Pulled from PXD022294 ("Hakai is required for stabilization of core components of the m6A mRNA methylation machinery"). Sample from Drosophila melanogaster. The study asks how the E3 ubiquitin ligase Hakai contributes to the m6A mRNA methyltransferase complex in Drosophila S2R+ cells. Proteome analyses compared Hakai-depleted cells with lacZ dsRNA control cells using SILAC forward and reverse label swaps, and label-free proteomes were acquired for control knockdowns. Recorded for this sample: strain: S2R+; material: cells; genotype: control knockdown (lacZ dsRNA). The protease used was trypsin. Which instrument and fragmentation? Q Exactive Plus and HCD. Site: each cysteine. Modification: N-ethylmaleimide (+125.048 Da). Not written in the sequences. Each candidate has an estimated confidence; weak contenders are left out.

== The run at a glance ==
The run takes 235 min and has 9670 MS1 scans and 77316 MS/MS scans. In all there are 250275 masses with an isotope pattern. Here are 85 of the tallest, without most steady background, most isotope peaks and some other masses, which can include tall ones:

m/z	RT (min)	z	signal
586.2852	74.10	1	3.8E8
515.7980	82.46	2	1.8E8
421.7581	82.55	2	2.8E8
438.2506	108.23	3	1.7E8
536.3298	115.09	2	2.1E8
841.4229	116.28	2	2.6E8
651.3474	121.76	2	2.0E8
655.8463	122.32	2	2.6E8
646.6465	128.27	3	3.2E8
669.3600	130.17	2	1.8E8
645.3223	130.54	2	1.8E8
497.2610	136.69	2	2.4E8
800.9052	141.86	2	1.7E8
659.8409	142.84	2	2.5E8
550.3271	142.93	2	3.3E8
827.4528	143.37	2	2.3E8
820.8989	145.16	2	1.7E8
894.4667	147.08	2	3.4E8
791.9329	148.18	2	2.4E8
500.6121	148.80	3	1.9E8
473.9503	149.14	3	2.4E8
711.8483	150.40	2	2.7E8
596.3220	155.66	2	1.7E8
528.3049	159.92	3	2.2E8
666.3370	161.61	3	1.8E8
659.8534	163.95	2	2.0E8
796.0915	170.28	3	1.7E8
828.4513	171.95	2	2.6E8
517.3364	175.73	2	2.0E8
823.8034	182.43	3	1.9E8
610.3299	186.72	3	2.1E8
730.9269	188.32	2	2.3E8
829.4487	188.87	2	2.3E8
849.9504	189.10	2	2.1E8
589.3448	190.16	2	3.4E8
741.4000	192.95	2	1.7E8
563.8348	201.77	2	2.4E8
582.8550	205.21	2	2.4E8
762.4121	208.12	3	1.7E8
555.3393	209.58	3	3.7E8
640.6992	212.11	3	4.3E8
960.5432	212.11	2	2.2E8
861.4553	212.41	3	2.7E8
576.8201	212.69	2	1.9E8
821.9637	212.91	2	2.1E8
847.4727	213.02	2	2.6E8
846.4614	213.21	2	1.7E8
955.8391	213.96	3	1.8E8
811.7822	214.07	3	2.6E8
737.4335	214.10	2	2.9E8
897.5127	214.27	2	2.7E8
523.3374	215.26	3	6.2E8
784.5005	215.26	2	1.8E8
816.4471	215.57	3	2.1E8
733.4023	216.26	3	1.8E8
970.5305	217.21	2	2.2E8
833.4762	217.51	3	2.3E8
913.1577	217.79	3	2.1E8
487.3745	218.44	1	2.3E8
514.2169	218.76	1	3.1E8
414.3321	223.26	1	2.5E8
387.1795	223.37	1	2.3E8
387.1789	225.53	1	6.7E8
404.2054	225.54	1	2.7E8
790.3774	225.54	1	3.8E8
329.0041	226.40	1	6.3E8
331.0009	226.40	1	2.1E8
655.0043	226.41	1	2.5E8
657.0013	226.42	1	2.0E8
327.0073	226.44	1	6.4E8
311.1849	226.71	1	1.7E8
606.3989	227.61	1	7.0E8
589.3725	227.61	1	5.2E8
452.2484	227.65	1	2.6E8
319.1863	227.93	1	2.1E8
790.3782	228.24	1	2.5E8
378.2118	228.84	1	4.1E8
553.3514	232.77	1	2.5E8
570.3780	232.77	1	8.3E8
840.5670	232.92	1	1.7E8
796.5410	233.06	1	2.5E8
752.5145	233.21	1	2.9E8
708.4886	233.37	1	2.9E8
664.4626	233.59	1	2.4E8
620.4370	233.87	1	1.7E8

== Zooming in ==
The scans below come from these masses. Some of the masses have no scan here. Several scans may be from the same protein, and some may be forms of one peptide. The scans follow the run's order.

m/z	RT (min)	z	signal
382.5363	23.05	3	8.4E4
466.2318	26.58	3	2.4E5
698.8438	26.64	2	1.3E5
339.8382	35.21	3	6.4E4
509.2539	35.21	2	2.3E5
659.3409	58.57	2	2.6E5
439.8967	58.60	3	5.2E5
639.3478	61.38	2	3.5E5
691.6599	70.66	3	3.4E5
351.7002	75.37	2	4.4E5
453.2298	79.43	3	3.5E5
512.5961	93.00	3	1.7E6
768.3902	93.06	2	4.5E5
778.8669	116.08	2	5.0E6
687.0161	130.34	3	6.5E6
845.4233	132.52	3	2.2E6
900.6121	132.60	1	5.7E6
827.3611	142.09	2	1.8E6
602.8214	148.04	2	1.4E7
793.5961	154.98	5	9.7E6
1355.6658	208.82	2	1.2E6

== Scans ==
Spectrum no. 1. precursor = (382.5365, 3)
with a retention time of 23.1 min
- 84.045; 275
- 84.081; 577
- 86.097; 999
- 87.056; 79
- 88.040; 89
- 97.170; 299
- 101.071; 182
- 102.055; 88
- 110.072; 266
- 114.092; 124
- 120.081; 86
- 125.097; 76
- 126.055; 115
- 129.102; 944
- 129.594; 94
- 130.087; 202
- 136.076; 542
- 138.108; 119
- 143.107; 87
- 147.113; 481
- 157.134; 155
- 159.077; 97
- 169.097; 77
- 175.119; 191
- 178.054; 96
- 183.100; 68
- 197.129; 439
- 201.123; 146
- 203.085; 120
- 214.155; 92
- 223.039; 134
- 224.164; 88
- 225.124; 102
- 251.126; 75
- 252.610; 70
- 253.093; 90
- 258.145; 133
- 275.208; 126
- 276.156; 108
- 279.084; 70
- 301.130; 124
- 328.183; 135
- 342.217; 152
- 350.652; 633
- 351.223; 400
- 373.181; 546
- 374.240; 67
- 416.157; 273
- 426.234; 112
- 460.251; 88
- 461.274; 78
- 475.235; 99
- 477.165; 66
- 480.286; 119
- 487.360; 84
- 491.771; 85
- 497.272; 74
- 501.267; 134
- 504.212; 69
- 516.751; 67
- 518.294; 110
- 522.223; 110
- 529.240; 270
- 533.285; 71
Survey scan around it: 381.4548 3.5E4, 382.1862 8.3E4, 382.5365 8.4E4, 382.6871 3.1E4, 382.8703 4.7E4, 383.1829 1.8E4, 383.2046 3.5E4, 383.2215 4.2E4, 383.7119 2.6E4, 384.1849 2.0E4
Annotated peaks: Imm-L/I (86.097), y1-H2O (129.102), Imm-K-NH3 (84.081), Imm-Y (136.076), y1 (147.113), Imm-Q-NH3 (84.045), b3 (416.157), b4 (529.240), Imm-H (110.072), y1-NH3 (130.087), Imm-Q (101.071), y8³⁺ (328.183), y4-NH3 (501.267), y2 (275.208), b2 (301.130), y2²⁺ (138.108), y4 (518.294), y2-NH3²⁺ (129.594), Imm-D (88.040), y8²⁺ (491.771)
Peptide candidates:
- YHDIVQDKK - 99%
Source protein: Serine-arginine repetitive matrix 2/3/4, isoform F (Srrm234, A8JNI2)
Likely co-fragmented peptide: KEPAADASGAVK [z=3] - b2 (258.145), y4 (374.240), b4 (426.234), y5 (461.274), b5 (497.272)

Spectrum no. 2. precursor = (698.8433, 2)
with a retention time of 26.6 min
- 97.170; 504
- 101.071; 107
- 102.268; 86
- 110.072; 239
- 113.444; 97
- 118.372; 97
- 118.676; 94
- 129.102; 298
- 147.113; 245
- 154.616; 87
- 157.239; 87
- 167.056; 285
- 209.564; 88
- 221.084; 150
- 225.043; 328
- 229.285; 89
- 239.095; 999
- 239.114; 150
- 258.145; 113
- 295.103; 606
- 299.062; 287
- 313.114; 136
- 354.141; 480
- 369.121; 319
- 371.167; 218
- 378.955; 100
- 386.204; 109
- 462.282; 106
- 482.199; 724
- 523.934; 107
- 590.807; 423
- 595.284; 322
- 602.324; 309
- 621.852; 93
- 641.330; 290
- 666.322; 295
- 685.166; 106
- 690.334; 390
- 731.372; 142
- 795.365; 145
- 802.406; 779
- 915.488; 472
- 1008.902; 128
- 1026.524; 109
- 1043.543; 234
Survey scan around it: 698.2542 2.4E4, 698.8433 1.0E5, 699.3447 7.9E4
Annotated peaks: y7 (802.406), b4 (482.199), b3 (354.141), y8 (915.488), y10²⁺ (590.807), p-NH3²⁺ (690.334), b5 (595.284), y5 (602.324), y1-H2O (129.102), b6 (666.322), y11²⁺ (641.330), y1 (147.113), Imm-H (110.072), y9 (1043.543), int TH (239.114), b7 (795.365), y6 (731.372), y2-NH3 (258.145), y9-NH3 (1026.524), y3-NH3 (386.204), Imm-Q (101.071)
Peptide candidates:
- DTHQIAEAQQQK - 99%
Source protein: Serine-arginine repetitive matrix 2/3/4, isoform F (Srrm234, A8JNI2)

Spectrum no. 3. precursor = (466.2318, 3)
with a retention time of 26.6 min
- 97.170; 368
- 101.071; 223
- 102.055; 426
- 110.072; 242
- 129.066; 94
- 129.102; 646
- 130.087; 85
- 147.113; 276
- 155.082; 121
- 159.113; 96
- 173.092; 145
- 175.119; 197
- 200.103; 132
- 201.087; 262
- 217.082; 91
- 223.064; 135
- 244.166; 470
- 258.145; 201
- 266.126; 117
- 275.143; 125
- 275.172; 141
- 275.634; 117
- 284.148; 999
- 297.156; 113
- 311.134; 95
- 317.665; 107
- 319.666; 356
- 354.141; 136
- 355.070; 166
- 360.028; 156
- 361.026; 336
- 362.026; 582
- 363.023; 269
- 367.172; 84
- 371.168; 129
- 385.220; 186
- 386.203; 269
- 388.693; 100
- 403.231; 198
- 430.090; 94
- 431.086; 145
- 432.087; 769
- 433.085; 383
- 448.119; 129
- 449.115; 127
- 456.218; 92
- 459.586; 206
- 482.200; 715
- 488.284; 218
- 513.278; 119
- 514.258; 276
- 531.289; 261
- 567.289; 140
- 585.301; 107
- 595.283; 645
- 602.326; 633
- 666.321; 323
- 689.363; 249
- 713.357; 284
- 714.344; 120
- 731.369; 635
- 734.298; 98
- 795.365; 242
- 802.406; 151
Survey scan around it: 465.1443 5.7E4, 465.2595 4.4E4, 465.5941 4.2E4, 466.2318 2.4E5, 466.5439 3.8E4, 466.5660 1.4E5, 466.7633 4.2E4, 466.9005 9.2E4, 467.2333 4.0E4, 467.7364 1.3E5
The same neutral mass as scan 2, in a different charge state and at about the same time. The peaks in common include that scan's b4, b5, b6, b7, y1, y5, y6 and y7.
Annotated peaks: b4 (482.200), y1-H2O (129.102), b5 (595.283), y6 (731.369), y5 (602.326), Imm-E (102.055), b6 (666.321), y6-H2O (713.357), y4-NH3 (514.258), y1 (147.113), y3-NH3 (386.203), y4 (531.289), b7 (795.365), Imm-H (110.072), Imm-Q (101.071), y2-NH3 (258.145), y3 (403.231), y3-H2O (385.220), y7 (802.406), y2 (275.172), a5 (567.289), b3 (354.141), y6-NH3 (714.344), y9-H2O²⁺ (513.278), y5-NH3 (585.301), int AQQQ (456.218), b2 (217.082), y1-NH3 (130.087), int THQ (367.172)
Peptide candidates:
- DTHQIAEAQQQK - 99%
Source protein: Serine-arginine repetitive matrix 2/3/4, isoform F (Srrm234, A8JNI2)

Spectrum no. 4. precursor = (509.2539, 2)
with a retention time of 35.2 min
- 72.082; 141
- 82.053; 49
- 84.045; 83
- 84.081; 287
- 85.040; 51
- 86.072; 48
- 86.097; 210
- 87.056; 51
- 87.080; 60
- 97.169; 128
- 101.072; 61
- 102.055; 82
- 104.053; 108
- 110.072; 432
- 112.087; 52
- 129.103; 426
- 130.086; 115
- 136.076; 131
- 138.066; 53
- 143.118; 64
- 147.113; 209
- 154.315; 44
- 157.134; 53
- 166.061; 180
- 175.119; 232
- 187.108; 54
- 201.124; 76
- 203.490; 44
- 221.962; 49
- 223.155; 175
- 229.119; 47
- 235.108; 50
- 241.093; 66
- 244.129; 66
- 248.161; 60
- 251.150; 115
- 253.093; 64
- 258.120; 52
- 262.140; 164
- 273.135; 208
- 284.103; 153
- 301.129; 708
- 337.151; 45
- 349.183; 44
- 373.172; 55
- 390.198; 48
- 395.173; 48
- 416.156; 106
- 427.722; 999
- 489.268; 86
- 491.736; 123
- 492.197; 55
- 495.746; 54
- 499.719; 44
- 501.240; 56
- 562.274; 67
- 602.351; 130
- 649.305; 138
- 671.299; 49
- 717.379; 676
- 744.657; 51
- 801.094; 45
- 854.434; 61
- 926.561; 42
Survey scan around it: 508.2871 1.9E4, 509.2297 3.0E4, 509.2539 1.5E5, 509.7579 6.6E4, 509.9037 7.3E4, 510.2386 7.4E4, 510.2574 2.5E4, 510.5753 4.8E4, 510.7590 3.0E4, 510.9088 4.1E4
Relative to scan 1, the neutral mass is about 128.09 Da lighter. Shared peaks include that scan's b2, b3 and y1. Shifted by that mass, divided by the ion's charge: scan 1's y4 to 390.198 (y3 here), y8²⁺ to 427.722 (y7²⁺ here).
Annotated peaks: y7²⁺ (427.722), b2 (301.129), y6 (717.379), Imm-H (110.072), y1-H2O (129.103), Imm-K-NH3 (84.081), Imm-L/I (86.097), y1 (147.113), a2 (273.135), y2 (262.140), Imm-V (72.082), Imm-Y (136.076), y5 (602.351), y1-NH3 (130.086), b3 (416.156), y4 (489.268), Imm-Q-NH3 (84.045), int DI-CO (201.124), y2-H2O (244.129), int HD (253.093), y7 (854.434), Imm-Q (101.072), y3-NH3 (373.172), y3 (390.198), int DI (229.119)
Peptide candidates:
- YHDIVQDK - 99%
Source protein: Serine-arginine repetitive matrix 2/3/4, isoform F (Srrm234, A8JNI2)

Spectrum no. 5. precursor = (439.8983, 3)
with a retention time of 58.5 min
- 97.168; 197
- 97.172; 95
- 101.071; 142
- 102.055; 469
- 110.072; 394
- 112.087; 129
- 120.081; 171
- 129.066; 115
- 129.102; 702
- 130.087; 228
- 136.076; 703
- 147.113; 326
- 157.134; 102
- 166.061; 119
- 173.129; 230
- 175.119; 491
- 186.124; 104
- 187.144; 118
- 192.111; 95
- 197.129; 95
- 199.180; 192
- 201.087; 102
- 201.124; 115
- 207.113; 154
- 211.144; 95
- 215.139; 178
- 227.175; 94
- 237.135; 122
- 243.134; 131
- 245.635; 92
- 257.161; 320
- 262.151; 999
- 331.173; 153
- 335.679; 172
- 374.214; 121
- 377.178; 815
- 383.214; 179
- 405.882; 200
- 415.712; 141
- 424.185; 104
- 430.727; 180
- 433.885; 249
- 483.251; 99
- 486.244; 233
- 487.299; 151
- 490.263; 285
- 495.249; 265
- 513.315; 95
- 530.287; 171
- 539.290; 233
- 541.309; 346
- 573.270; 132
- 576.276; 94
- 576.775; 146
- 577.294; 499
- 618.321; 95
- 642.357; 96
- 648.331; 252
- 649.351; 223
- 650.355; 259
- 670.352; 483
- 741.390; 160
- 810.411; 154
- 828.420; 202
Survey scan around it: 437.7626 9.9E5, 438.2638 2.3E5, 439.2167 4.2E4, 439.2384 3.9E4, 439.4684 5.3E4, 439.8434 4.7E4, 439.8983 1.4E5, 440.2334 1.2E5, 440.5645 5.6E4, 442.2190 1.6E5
Annotated peaks: y2 (262.151), y3 (377.178), y5 (577.294), y1 (175.119), b6 (670.352), Imm-E (102.055), b5 (541.309), y4 (490.263), y6 (648.331), b8 (828.420), b6²⁺ (335.679), b7 (741.390), b8-H2O (810.411), b3 (331.173), Imm-R-NH3 (112.087), a6 (642.357), a5 (513.315), y4²⁺ (245.635)
Peptide candidates:
- SSRPLEASIDSR - 99%
Source protein: Serine-arginine repetitive matrix 2/3/4, isoform F (Srrm234, A8JNI2)

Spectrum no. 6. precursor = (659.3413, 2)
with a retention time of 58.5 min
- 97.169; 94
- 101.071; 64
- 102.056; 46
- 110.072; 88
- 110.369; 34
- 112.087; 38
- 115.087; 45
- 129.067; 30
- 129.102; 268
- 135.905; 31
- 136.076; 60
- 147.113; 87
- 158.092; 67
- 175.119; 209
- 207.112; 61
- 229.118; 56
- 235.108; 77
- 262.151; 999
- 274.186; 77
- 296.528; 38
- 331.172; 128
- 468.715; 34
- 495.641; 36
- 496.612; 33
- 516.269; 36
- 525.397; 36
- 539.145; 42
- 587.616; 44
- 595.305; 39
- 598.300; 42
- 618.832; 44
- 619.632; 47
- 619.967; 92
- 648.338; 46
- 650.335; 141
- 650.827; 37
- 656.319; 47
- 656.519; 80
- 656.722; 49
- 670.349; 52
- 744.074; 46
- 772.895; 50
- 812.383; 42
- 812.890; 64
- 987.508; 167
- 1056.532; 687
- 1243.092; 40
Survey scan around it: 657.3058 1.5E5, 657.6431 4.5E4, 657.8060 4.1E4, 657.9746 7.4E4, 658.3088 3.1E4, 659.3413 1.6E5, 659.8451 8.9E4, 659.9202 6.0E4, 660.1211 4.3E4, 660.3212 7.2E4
The same neutral mass as scan 5, at another charge and at about the same time. The peaks in common include scan 5's b3, b6, y1, y2 and y6.
Annotated peaks: y2 (262.151), b10 (1056.532), y1 (175.119), y9 (987.508), p-H2O²⁺ (650.335), b3 (331.172), y1-NH3 (158.092), int ID (229.118), b6 (670.349), Imm-E (102.056), y6 (648.338), Imm-R-NH3 (112.087), p-NH3²⁺ (650.827)
Peptide candidates:
- SSRPLEASIDSR - 90%
Source protein: Serine-arginine repetitive matrix 2/3/4, isoform F (Srrm234, A8JNI2)

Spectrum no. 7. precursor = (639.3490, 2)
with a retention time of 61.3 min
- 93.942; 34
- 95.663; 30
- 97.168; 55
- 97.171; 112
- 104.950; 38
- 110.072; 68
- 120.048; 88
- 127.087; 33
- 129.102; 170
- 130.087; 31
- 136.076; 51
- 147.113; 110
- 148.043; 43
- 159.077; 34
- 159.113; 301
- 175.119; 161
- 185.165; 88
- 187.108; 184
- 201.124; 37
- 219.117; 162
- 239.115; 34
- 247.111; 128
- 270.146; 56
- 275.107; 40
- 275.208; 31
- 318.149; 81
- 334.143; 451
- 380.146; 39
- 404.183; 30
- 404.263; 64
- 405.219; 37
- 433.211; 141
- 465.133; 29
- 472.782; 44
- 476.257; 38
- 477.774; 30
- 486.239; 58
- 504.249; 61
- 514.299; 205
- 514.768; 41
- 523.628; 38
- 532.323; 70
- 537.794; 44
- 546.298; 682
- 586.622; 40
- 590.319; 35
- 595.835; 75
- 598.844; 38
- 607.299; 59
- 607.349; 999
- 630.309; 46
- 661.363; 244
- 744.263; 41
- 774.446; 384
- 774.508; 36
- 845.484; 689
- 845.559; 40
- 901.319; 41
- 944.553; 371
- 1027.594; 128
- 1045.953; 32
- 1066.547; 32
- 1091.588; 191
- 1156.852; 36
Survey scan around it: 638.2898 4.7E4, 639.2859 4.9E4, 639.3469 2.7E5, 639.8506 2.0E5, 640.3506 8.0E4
Annotated peaks: p-CH4SO²⁺ (607.349), y7 (845.484), y9²⁺ (546.298), b3 (334.143), y6 (774.446), y8 (944.553), a2 (159.113), y5 (661.363), y9-CH4SO²⁺ (514.299), y9 (1091.588), b2 (187.108), int VM(ox)-CO (219.117), y1 (175.119), b4 (433.211), int VM(ox) (247.111), y9-CH4SO (1027.594), int M(ox)VA (318.149), y10²⁺ (595.835), y4 (532.323), y3 (404.263), b5 (504.249), b5-H2O (486.239), b3-CH4SO (270.146), y8²⁺ (472.782), a5 (476.257), a4 (405.219)
Peptide candidates:
- SVM(ox)VALEQTKR - 99%
Source protein: Serine-arginine repetitive matrix 2/3/4, isoform F (Srrm234, A8JNI2)

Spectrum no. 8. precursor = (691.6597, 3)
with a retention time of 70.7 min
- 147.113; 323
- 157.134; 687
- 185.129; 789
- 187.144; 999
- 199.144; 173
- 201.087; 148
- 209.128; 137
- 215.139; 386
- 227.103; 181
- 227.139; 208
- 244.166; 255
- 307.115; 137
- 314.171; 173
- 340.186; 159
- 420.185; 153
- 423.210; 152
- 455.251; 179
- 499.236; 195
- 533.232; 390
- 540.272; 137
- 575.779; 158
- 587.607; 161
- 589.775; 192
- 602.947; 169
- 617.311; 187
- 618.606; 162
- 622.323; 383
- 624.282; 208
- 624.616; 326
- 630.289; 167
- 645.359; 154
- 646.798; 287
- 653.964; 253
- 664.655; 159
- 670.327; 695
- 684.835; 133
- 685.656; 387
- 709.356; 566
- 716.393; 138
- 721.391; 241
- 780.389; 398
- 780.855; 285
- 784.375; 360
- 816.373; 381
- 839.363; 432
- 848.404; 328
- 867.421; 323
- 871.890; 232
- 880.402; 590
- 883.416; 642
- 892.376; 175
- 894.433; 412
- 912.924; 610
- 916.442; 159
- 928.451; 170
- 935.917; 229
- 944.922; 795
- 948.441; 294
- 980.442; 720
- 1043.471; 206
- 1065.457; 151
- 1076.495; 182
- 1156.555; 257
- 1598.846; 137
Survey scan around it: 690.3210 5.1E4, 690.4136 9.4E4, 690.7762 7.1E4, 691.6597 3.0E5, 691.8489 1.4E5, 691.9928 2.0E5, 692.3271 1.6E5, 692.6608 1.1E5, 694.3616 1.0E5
Annotated peaks: y15²⁺ (944.922), b2 (185.129), y16²⁺ (980.442), p-CH4SO³⁺ (670.327), a2 (157.134), y15-CH4SO²⁺ (912.924), y14²⁺ (880.402), p-H2O³⁺ (685.656), y5 (622.323), y13²⁺ (816.373), y13-CH4SO²⁺ (784.375), y14-CH4SO²⁺ (848.404), y1 (147.113), y16-CH4SO²⁺ (948.441), y12²⁺ (780.855), y16³⁺ (653.964), y6 (721.391), y14-NH3²⁺ (871.890), y15-H2O²⁺ (935.917), y8²⁺ (499.236), b9 (1076.495), b3 (314.171), y15³⁺ (630.289)
Peptide candidates:
- LAEQAERYDEM(ox)VEAM(ox)KK - 99%
Source protein: 14-3-3 protein epsilon (14-3-3epsilon, P92177)

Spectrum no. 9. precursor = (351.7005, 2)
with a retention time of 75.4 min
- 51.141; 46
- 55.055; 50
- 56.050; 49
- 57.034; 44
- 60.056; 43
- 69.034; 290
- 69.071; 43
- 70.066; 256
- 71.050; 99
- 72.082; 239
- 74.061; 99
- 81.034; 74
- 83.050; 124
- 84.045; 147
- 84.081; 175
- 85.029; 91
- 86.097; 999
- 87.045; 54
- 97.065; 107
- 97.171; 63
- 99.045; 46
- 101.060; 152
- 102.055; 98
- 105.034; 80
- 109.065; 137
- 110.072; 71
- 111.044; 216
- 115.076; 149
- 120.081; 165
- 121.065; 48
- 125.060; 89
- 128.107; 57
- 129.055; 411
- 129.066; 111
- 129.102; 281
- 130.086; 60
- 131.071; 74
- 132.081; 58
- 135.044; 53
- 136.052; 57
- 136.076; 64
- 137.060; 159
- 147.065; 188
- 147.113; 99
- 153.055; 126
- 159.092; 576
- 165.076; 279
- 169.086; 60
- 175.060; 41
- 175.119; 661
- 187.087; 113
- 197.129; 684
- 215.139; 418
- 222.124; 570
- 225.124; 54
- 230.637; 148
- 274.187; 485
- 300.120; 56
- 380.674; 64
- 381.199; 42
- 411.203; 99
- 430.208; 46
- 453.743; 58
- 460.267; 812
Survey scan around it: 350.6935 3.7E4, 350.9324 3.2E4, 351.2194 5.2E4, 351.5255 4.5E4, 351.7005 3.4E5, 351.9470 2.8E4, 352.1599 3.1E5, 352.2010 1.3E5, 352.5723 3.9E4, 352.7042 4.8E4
Annotated peaks: none made
Peptide candidates: none found

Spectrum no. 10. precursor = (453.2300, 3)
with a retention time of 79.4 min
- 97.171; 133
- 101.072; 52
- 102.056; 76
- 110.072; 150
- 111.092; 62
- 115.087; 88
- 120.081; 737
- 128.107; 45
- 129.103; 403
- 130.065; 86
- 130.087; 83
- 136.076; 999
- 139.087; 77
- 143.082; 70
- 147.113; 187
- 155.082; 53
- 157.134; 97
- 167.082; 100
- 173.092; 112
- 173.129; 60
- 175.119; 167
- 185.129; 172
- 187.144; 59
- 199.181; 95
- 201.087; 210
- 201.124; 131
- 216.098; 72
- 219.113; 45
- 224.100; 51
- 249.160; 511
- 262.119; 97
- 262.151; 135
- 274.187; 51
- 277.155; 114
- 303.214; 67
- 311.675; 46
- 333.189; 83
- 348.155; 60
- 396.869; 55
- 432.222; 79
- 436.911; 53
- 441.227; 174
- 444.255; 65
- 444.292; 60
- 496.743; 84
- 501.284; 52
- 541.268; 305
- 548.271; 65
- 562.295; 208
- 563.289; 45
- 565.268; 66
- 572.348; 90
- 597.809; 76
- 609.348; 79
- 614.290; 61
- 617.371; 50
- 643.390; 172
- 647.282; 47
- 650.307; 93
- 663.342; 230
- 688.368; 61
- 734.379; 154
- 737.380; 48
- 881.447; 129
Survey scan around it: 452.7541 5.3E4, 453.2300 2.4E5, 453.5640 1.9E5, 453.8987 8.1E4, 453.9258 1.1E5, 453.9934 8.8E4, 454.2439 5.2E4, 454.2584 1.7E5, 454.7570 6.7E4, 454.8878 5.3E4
Annotated peaks: Imm-Y (136.076), Imm-F (120.081), a2 (249.160), y1-H2O (129.103), y10²⁺ (541.268), y6 (663.342), int AE (201.087), y5 (562.295), y1 (147.113), y8²⁺ (441.227), int LA (185.129), y7 (734.379), y8 (881.447), b2 (277.155), int AT (173.092), int LA-CO (157.134), y9-H2O²⁺ (496.743), y1-NH3 (130.087), y8-H2O²⁺ (432.222), y11²⁺ (597.809), Imm-E (102.056), y2 (303.214), int AEF (348.155), int AT-H2O (155.082), int FA (219.113)
Peptide candidates:
- YLAEFATGSDRK - 99%
Source protein: 14-3-3 protein epsilon (14-3-3epsilon, P92177)

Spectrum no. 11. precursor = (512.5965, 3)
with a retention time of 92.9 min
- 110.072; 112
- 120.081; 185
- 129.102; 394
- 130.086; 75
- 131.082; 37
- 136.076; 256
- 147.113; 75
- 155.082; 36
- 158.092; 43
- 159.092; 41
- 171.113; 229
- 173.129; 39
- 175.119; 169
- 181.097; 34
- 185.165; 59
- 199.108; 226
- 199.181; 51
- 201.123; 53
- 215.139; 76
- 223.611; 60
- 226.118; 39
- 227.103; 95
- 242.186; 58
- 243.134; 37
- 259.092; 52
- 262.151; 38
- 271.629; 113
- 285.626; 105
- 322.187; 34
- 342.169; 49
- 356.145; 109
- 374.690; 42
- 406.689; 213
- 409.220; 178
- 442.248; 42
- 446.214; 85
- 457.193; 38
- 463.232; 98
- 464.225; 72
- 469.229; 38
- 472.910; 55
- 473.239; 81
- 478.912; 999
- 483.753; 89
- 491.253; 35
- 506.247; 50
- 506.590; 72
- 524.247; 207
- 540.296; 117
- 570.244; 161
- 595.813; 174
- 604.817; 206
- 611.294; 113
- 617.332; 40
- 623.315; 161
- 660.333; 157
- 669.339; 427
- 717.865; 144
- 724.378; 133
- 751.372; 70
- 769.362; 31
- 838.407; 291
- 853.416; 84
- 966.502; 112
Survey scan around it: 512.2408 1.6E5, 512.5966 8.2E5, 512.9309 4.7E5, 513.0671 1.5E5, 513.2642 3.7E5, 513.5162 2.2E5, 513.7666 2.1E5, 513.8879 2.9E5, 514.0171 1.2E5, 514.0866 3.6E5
Annotated peaks: y12³⁺ (478.912), y11²⁺ (669.339), y7 (838.407), a2 (171.113), b2 (199.108), y4 (524.247), y10²⁺ (604.817), Imm-F (120.081), y3 (409.220), y10-H2O²⁺ (595.813), y1 (175.119), y5 (623.315), y11-H2O²⁺ (660.333), y12²⁺ (717.865), y9²⁺ (540.296), y8 (966.502), int PEE (356.145), int PE (227.103), y8²⁺ (483.753), int EI-CO (215.139), p-H2O³⁺ (506.590), y6 (751.372), int IK (242.186), int EE (259.092), y1-NH3 (158.092), b4 (457.193), int PEEI (469.229), int EI (243.134), y2 (322.187), b2-H2O (181.097)
Peptide candidates:
- TPEEIKSQVDSFR - 99%
Source protein: Serine-arginine repetitive matrix 2/3/4, isoform F (Srrm234, A8JNI2)

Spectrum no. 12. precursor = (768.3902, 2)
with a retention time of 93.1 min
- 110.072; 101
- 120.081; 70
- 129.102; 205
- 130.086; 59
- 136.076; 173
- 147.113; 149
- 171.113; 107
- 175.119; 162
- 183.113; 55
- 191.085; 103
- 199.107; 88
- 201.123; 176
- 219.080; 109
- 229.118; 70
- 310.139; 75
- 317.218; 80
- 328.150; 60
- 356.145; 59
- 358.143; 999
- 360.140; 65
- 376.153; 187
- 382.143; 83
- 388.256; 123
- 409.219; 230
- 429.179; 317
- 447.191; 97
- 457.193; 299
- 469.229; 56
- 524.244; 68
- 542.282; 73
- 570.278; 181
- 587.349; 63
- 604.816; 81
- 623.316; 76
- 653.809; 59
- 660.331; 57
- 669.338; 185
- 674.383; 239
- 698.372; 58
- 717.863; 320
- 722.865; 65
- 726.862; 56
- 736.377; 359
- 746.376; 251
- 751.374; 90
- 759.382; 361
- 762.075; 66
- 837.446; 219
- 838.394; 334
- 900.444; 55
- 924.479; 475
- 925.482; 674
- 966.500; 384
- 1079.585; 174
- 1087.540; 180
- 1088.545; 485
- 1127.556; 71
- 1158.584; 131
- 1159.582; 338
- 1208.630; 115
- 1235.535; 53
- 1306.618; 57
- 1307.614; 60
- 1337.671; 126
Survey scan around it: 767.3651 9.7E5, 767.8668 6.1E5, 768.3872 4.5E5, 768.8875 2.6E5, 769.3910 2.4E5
The same neutral mass as scan 11, in a different charge state and at about the same time. The peaks in common include scan 11's y3, y4, y5, y6, y8, y10²⁺, y11²⁺ and y12²⁺.
Annotated peaks: y8 (966.500), p-H2O²⁺ (759.382), y12²⁺ (717.863), b4 (457.193), y3 (409.219), y11²⁺ (669.338), b5 (570.278), y9 (1079.585), y1 (175.119), y11 (1337.671), y10 (1208.630), a2 (171.113), y6 (751.374), b2 (199.107), y10²⁺ (604.816), y5 (623.316), b3-H2O (310.139), a5 (542.282), b10 (1127.556), Imm-F (120.081), y4 (524.244), b3 (328.150), int PEE (356.145), b6 (698.372), y11-H2O²⁺ (660.331), int PEEI (469.229)
Peptide candidates:
- TPEEIKSQVDSFR - 99%
Source protein: Serine-arginine repetitive matrix 2/3/4, isoform F (Srrm234, A8JNI2)
Likely co-fragmented peptide: EVM(ox)AYSYSAQAGIK [z=2] - y1 (147.113), b2 (229.118), y3 (317.218), b3 (376.153), y4 (388.256), b4 (447.191), y6 (587.349), y7 (674.383), y8 (837.446), y9 (924.479), y10 (1087.540), y11 (1158.584)

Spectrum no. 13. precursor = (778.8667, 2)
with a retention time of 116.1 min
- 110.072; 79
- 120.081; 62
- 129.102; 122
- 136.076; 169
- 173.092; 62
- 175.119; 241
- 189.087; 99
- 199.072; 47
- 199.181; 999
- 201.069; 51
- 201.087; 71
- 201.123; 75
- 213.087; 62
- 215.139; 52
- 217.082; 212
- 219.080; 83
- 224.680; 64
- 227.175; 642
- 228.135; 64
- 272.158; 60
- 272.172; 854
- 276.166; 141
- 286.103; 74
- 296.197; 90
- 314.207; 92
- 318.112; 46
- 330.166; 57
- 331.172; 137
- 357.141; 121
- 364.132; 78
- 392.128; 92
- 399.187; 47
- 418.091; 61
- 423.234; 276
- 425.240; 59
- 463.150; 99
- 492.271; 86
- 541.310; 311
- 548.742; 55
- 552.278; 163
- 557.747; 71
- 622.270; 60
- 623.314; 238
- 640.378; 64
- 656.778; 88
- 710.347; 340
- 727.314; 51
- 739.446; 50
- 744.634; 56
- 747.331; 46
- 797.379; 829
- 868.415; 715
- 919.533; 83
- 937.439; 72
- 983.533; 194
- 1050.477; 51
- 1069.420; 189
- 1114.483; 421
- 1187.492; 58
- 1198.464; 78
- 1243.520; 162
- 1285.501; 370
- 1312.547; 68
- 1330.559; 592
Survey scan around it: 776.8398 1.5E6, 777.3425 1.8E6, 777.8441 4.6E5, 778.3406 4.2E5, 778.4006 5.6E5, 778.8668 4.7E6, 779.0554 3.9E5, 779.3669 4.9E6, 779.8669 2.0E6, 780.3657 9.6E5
Annotated peaks: none made
Peptide candidates: not identified

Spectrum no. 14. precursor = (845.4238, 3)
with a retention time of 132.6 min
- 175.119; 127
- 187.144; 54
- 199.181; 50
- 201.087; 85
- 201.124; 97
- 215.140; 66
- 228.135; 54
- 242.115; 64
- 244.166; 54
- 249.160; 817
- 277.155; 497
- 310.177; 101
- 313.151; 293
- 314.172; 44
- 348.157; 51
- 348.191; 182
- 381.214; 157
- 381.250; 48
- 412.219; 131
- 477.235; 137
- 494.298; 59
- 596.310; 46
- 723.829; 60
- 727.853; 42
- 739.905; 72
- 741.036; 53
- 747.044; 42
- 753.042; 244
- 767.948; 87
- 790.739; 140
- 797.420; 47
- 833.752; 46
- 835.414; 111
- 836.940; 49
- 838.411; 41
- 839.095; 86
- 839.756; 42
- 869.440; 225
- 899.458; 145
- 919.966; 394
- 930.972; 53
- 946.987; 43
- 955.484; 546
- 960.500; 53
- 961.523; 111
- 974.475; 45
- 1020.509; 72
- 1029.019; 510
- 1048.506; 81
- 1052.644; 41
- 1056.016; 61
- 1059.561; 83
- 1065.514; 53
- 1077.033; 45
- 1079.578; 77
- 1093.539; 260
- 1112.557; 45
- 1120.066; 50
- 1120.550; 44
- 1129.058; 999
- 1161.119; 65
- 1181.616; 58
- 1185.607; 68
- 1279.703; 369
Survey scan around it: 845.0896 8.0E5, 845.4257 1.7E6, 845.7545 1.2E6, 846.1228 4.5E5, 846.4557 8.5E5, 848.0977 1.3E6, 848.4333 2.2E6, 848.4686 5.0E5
Annotated peaks: y21²⁺ (1129.058), a2 (249.160), y18²⁺ (955.484), y19²⁺ (1029.019), b2 (277.155), y17²⁺ (919.966), y20²⁺ (1093.539), y21³⁺ (753.042), y16²⁺ (869.440), b3 (348.191), y3 (381.214), y22³⁺ (790.739), b4 (477.235), y2 (310.177), int SL (201.124), p-H2O³⁺ (839.095), int AE (201.087), y10 (1079.578), y13²⁺ (739.905), y19-NH3²⁺ (1020.509), y22²⁺ (1185.607), y4 (494.298), int AEF (348.157), y21-H2O²⁺ (1120.066), y14²⁺ (797.420), b20²⁺ (1077.033), b21²⁺ (1112.557), y21-NH3²⁺ (1120.550), int LAE (314.172), b13²⁺ (727.853)
Peptide candidates:
- YLAEFATGSDRKDAAENSLIAYK with an M+1 precursor - 99%
Source protein: 14-3-3 protein epsilon (14-3-3epsilon, P92177)

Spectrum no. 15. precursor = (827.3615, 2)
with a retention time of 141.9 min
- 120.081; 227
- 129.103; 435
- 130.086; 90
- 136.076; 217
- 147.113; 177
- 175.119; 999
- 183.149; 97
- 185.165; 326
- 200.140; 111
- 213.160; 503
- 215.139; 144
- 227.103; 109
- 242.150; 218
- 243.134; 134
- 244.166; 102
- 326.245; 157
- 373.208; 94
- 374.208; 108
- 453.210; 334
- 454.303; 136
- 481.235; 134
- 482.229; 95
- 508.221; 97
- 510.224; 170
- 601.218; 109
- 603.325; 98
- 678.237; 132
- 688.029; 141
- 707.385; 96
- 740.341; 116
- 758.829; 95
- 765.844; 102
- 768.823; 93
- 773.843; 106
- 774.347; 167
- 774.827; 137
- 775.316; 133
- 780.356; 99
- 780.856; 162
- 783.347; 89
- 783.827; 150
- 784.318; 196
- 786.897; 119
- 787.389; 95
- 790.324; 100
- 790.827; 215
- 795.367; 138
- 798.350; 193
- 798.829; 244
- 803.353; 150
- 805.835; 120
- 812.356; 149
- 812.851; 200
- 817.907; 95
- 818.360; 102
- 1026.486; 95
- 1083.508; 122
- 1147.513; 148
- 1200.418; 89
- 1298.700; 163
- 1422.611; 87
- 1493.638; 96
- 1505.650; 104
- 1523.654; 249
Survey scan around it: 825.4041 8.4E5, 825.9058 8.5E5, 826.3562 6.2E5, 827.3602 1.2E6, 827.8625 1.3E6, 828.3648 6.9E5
Annotated peaks: none made
Peptide candidates: no peptide assigned

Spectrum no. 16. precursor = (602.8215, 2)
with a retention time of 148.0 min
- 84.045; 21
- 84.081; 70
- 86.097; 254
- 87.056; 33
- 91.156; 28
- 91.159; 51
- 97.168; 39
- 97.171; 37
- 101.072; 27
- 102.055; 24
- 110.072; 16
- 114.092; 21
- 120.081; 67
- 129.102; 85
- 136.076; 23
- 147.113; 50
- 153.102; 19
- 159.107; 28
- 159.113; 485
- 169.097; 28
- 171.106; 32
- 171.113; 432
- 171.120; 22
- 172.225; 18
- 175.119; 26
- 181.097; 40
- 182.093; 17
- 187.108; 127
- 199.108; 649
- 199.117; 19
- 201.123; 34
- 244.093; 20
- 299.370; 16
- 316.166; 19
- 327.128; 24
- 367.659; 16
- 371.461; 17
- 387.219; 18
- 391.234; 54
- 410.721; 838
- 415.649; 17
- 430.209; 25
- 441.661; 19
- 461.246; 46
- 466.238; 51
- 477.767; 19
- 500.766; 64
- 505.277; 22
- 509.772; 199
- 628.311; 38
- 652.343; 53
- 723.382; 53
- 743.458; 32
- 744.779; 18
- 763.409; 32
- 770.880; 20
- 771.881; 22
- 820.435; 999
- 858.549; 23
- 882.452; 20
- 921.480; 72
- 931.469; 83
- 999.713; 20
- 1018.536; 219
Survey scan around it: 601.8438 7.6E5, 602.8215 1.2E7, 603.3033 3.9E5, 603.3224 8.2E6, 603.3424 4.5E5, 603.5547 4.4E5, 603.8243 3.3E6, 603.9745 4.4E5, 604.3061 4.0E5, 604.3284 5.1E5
Annotated peaks: y7 (820.435), y7²⁺ (410.721), int PT (199.108), a2 (159.113), int PT-CO (171.113), y9 (1018.536), y9²⁺ (509.772), b2 (187.108), y1-H2O (129.102), y8 (921.480), Imm-K-NH3 (84.081), Imm-F (120.081), y9-H2O²⁺ (500.766), y3 (391.234), y6 (723.382), y5 (652.343), y1 (147.113), y8²⁺ (461.246), int PT-H2O (181.097), int PTPAFN (628.311), Imm-N (87.056), b2-H2O (169.097), int PAFN (430.209), y4 (505.277), int PAF (316.166)
Peptide candidates:
- SVPTPAFNPFK - 99%
Source protein: Serine-arginine repetitive matrix 2/3/4, isoform F (Srrm234, A8JNI2)

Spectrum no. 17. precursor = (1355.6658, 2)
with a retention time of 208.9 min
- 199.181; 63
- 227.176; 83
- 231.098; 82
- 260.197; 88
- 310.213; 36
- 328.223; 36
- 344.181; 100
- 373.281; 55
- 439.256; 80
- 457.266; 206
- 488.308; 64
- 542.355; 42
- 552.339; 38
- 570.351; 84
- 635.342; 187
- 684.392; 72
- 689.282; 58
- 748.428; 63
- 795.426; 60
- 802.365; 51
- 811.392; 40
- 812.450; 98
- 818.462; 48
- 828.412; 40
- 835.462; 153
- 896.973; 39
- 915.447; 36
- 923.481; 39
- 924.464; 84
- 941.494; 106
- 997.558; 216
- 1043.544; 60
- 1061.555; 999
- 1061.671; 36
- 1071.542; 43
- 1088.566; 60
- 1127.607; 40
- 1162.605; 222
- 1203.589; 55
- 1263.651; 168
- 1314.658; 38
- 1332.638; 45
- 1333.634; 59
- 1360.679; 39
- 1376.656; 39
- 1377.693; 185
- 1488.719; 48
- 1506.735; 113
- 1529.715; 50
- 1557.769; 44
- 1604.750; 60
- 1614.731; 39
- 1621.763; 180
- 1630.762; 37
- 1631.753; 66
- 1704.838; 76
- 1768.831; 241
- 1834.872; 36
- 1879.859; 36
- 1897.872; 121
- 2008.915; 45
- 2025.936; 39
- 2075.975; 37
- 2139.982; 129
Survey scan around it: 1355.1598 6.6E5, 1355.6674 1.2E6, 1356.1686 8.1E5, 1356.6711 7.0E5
Annotated peaks: none made
Peptide candidates: none found

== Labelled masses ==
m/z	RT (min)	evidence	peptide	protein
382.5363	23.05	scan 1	YHDIVQDKK	Srrm234
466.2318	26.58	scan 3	DTHQIAEAQQQK	Srrm234
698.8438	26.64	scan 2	DTHQIAEAQQQK	Srrm234
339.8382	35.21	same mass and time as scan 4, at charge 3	YHDIVQDK	Srrm234
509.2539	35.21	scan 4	YHDIVQDK	Srrm234
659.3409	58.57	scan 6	SSRPLEASIDSR	Srrm234
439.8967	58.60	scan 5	SSRPLEASIDSR	Srrm234
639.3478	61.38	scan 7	SVM(ox)VALEQTKR	Srrm234
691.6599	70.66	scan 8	LAEQAERYDEM(ox)VEAM(ox)KK	14-3-3epsilon
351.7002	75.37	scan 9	no label	-
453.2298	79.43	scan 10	YLAEFATGSDRK	14-3-3epsilon
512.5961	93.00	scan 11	TPEEIKSQVDSFR	Srrm234
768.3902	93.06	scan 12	TPEEIKSQVDSFR	Srrm234
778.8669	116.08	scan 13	no label	-
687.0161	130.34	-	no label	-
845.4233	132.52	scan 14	YLAEFATGSDRKDAAENSLIAYK with an M+1 precursor	14-3-3epsilon
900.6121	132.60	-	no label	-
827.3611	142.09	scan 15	no label	-
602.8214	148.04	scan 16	SVPTPAFNPFK	Srrm234
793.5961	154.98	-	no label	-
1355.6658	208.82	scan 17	no label	-

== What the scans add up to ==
- Scans 1, 2, 3, 4, 5, 6, 7, 11, 12 and 16: 7 peptides of Serine-arginine repetitive matrix 2/3/4, isoform F (Srrm234, A8JNI2). These scans cover residues 82-94, 342-353, 595-606, 913-923, 937-947 and 1054-1062 of its 1655 residues.
- Scans 8, 10 and 14: 3 peptides of 14-3-3 protein epsilon (14-3-3epsilon, P92177). These scans cover residues 13-29 and 131-153 of its 262 residues.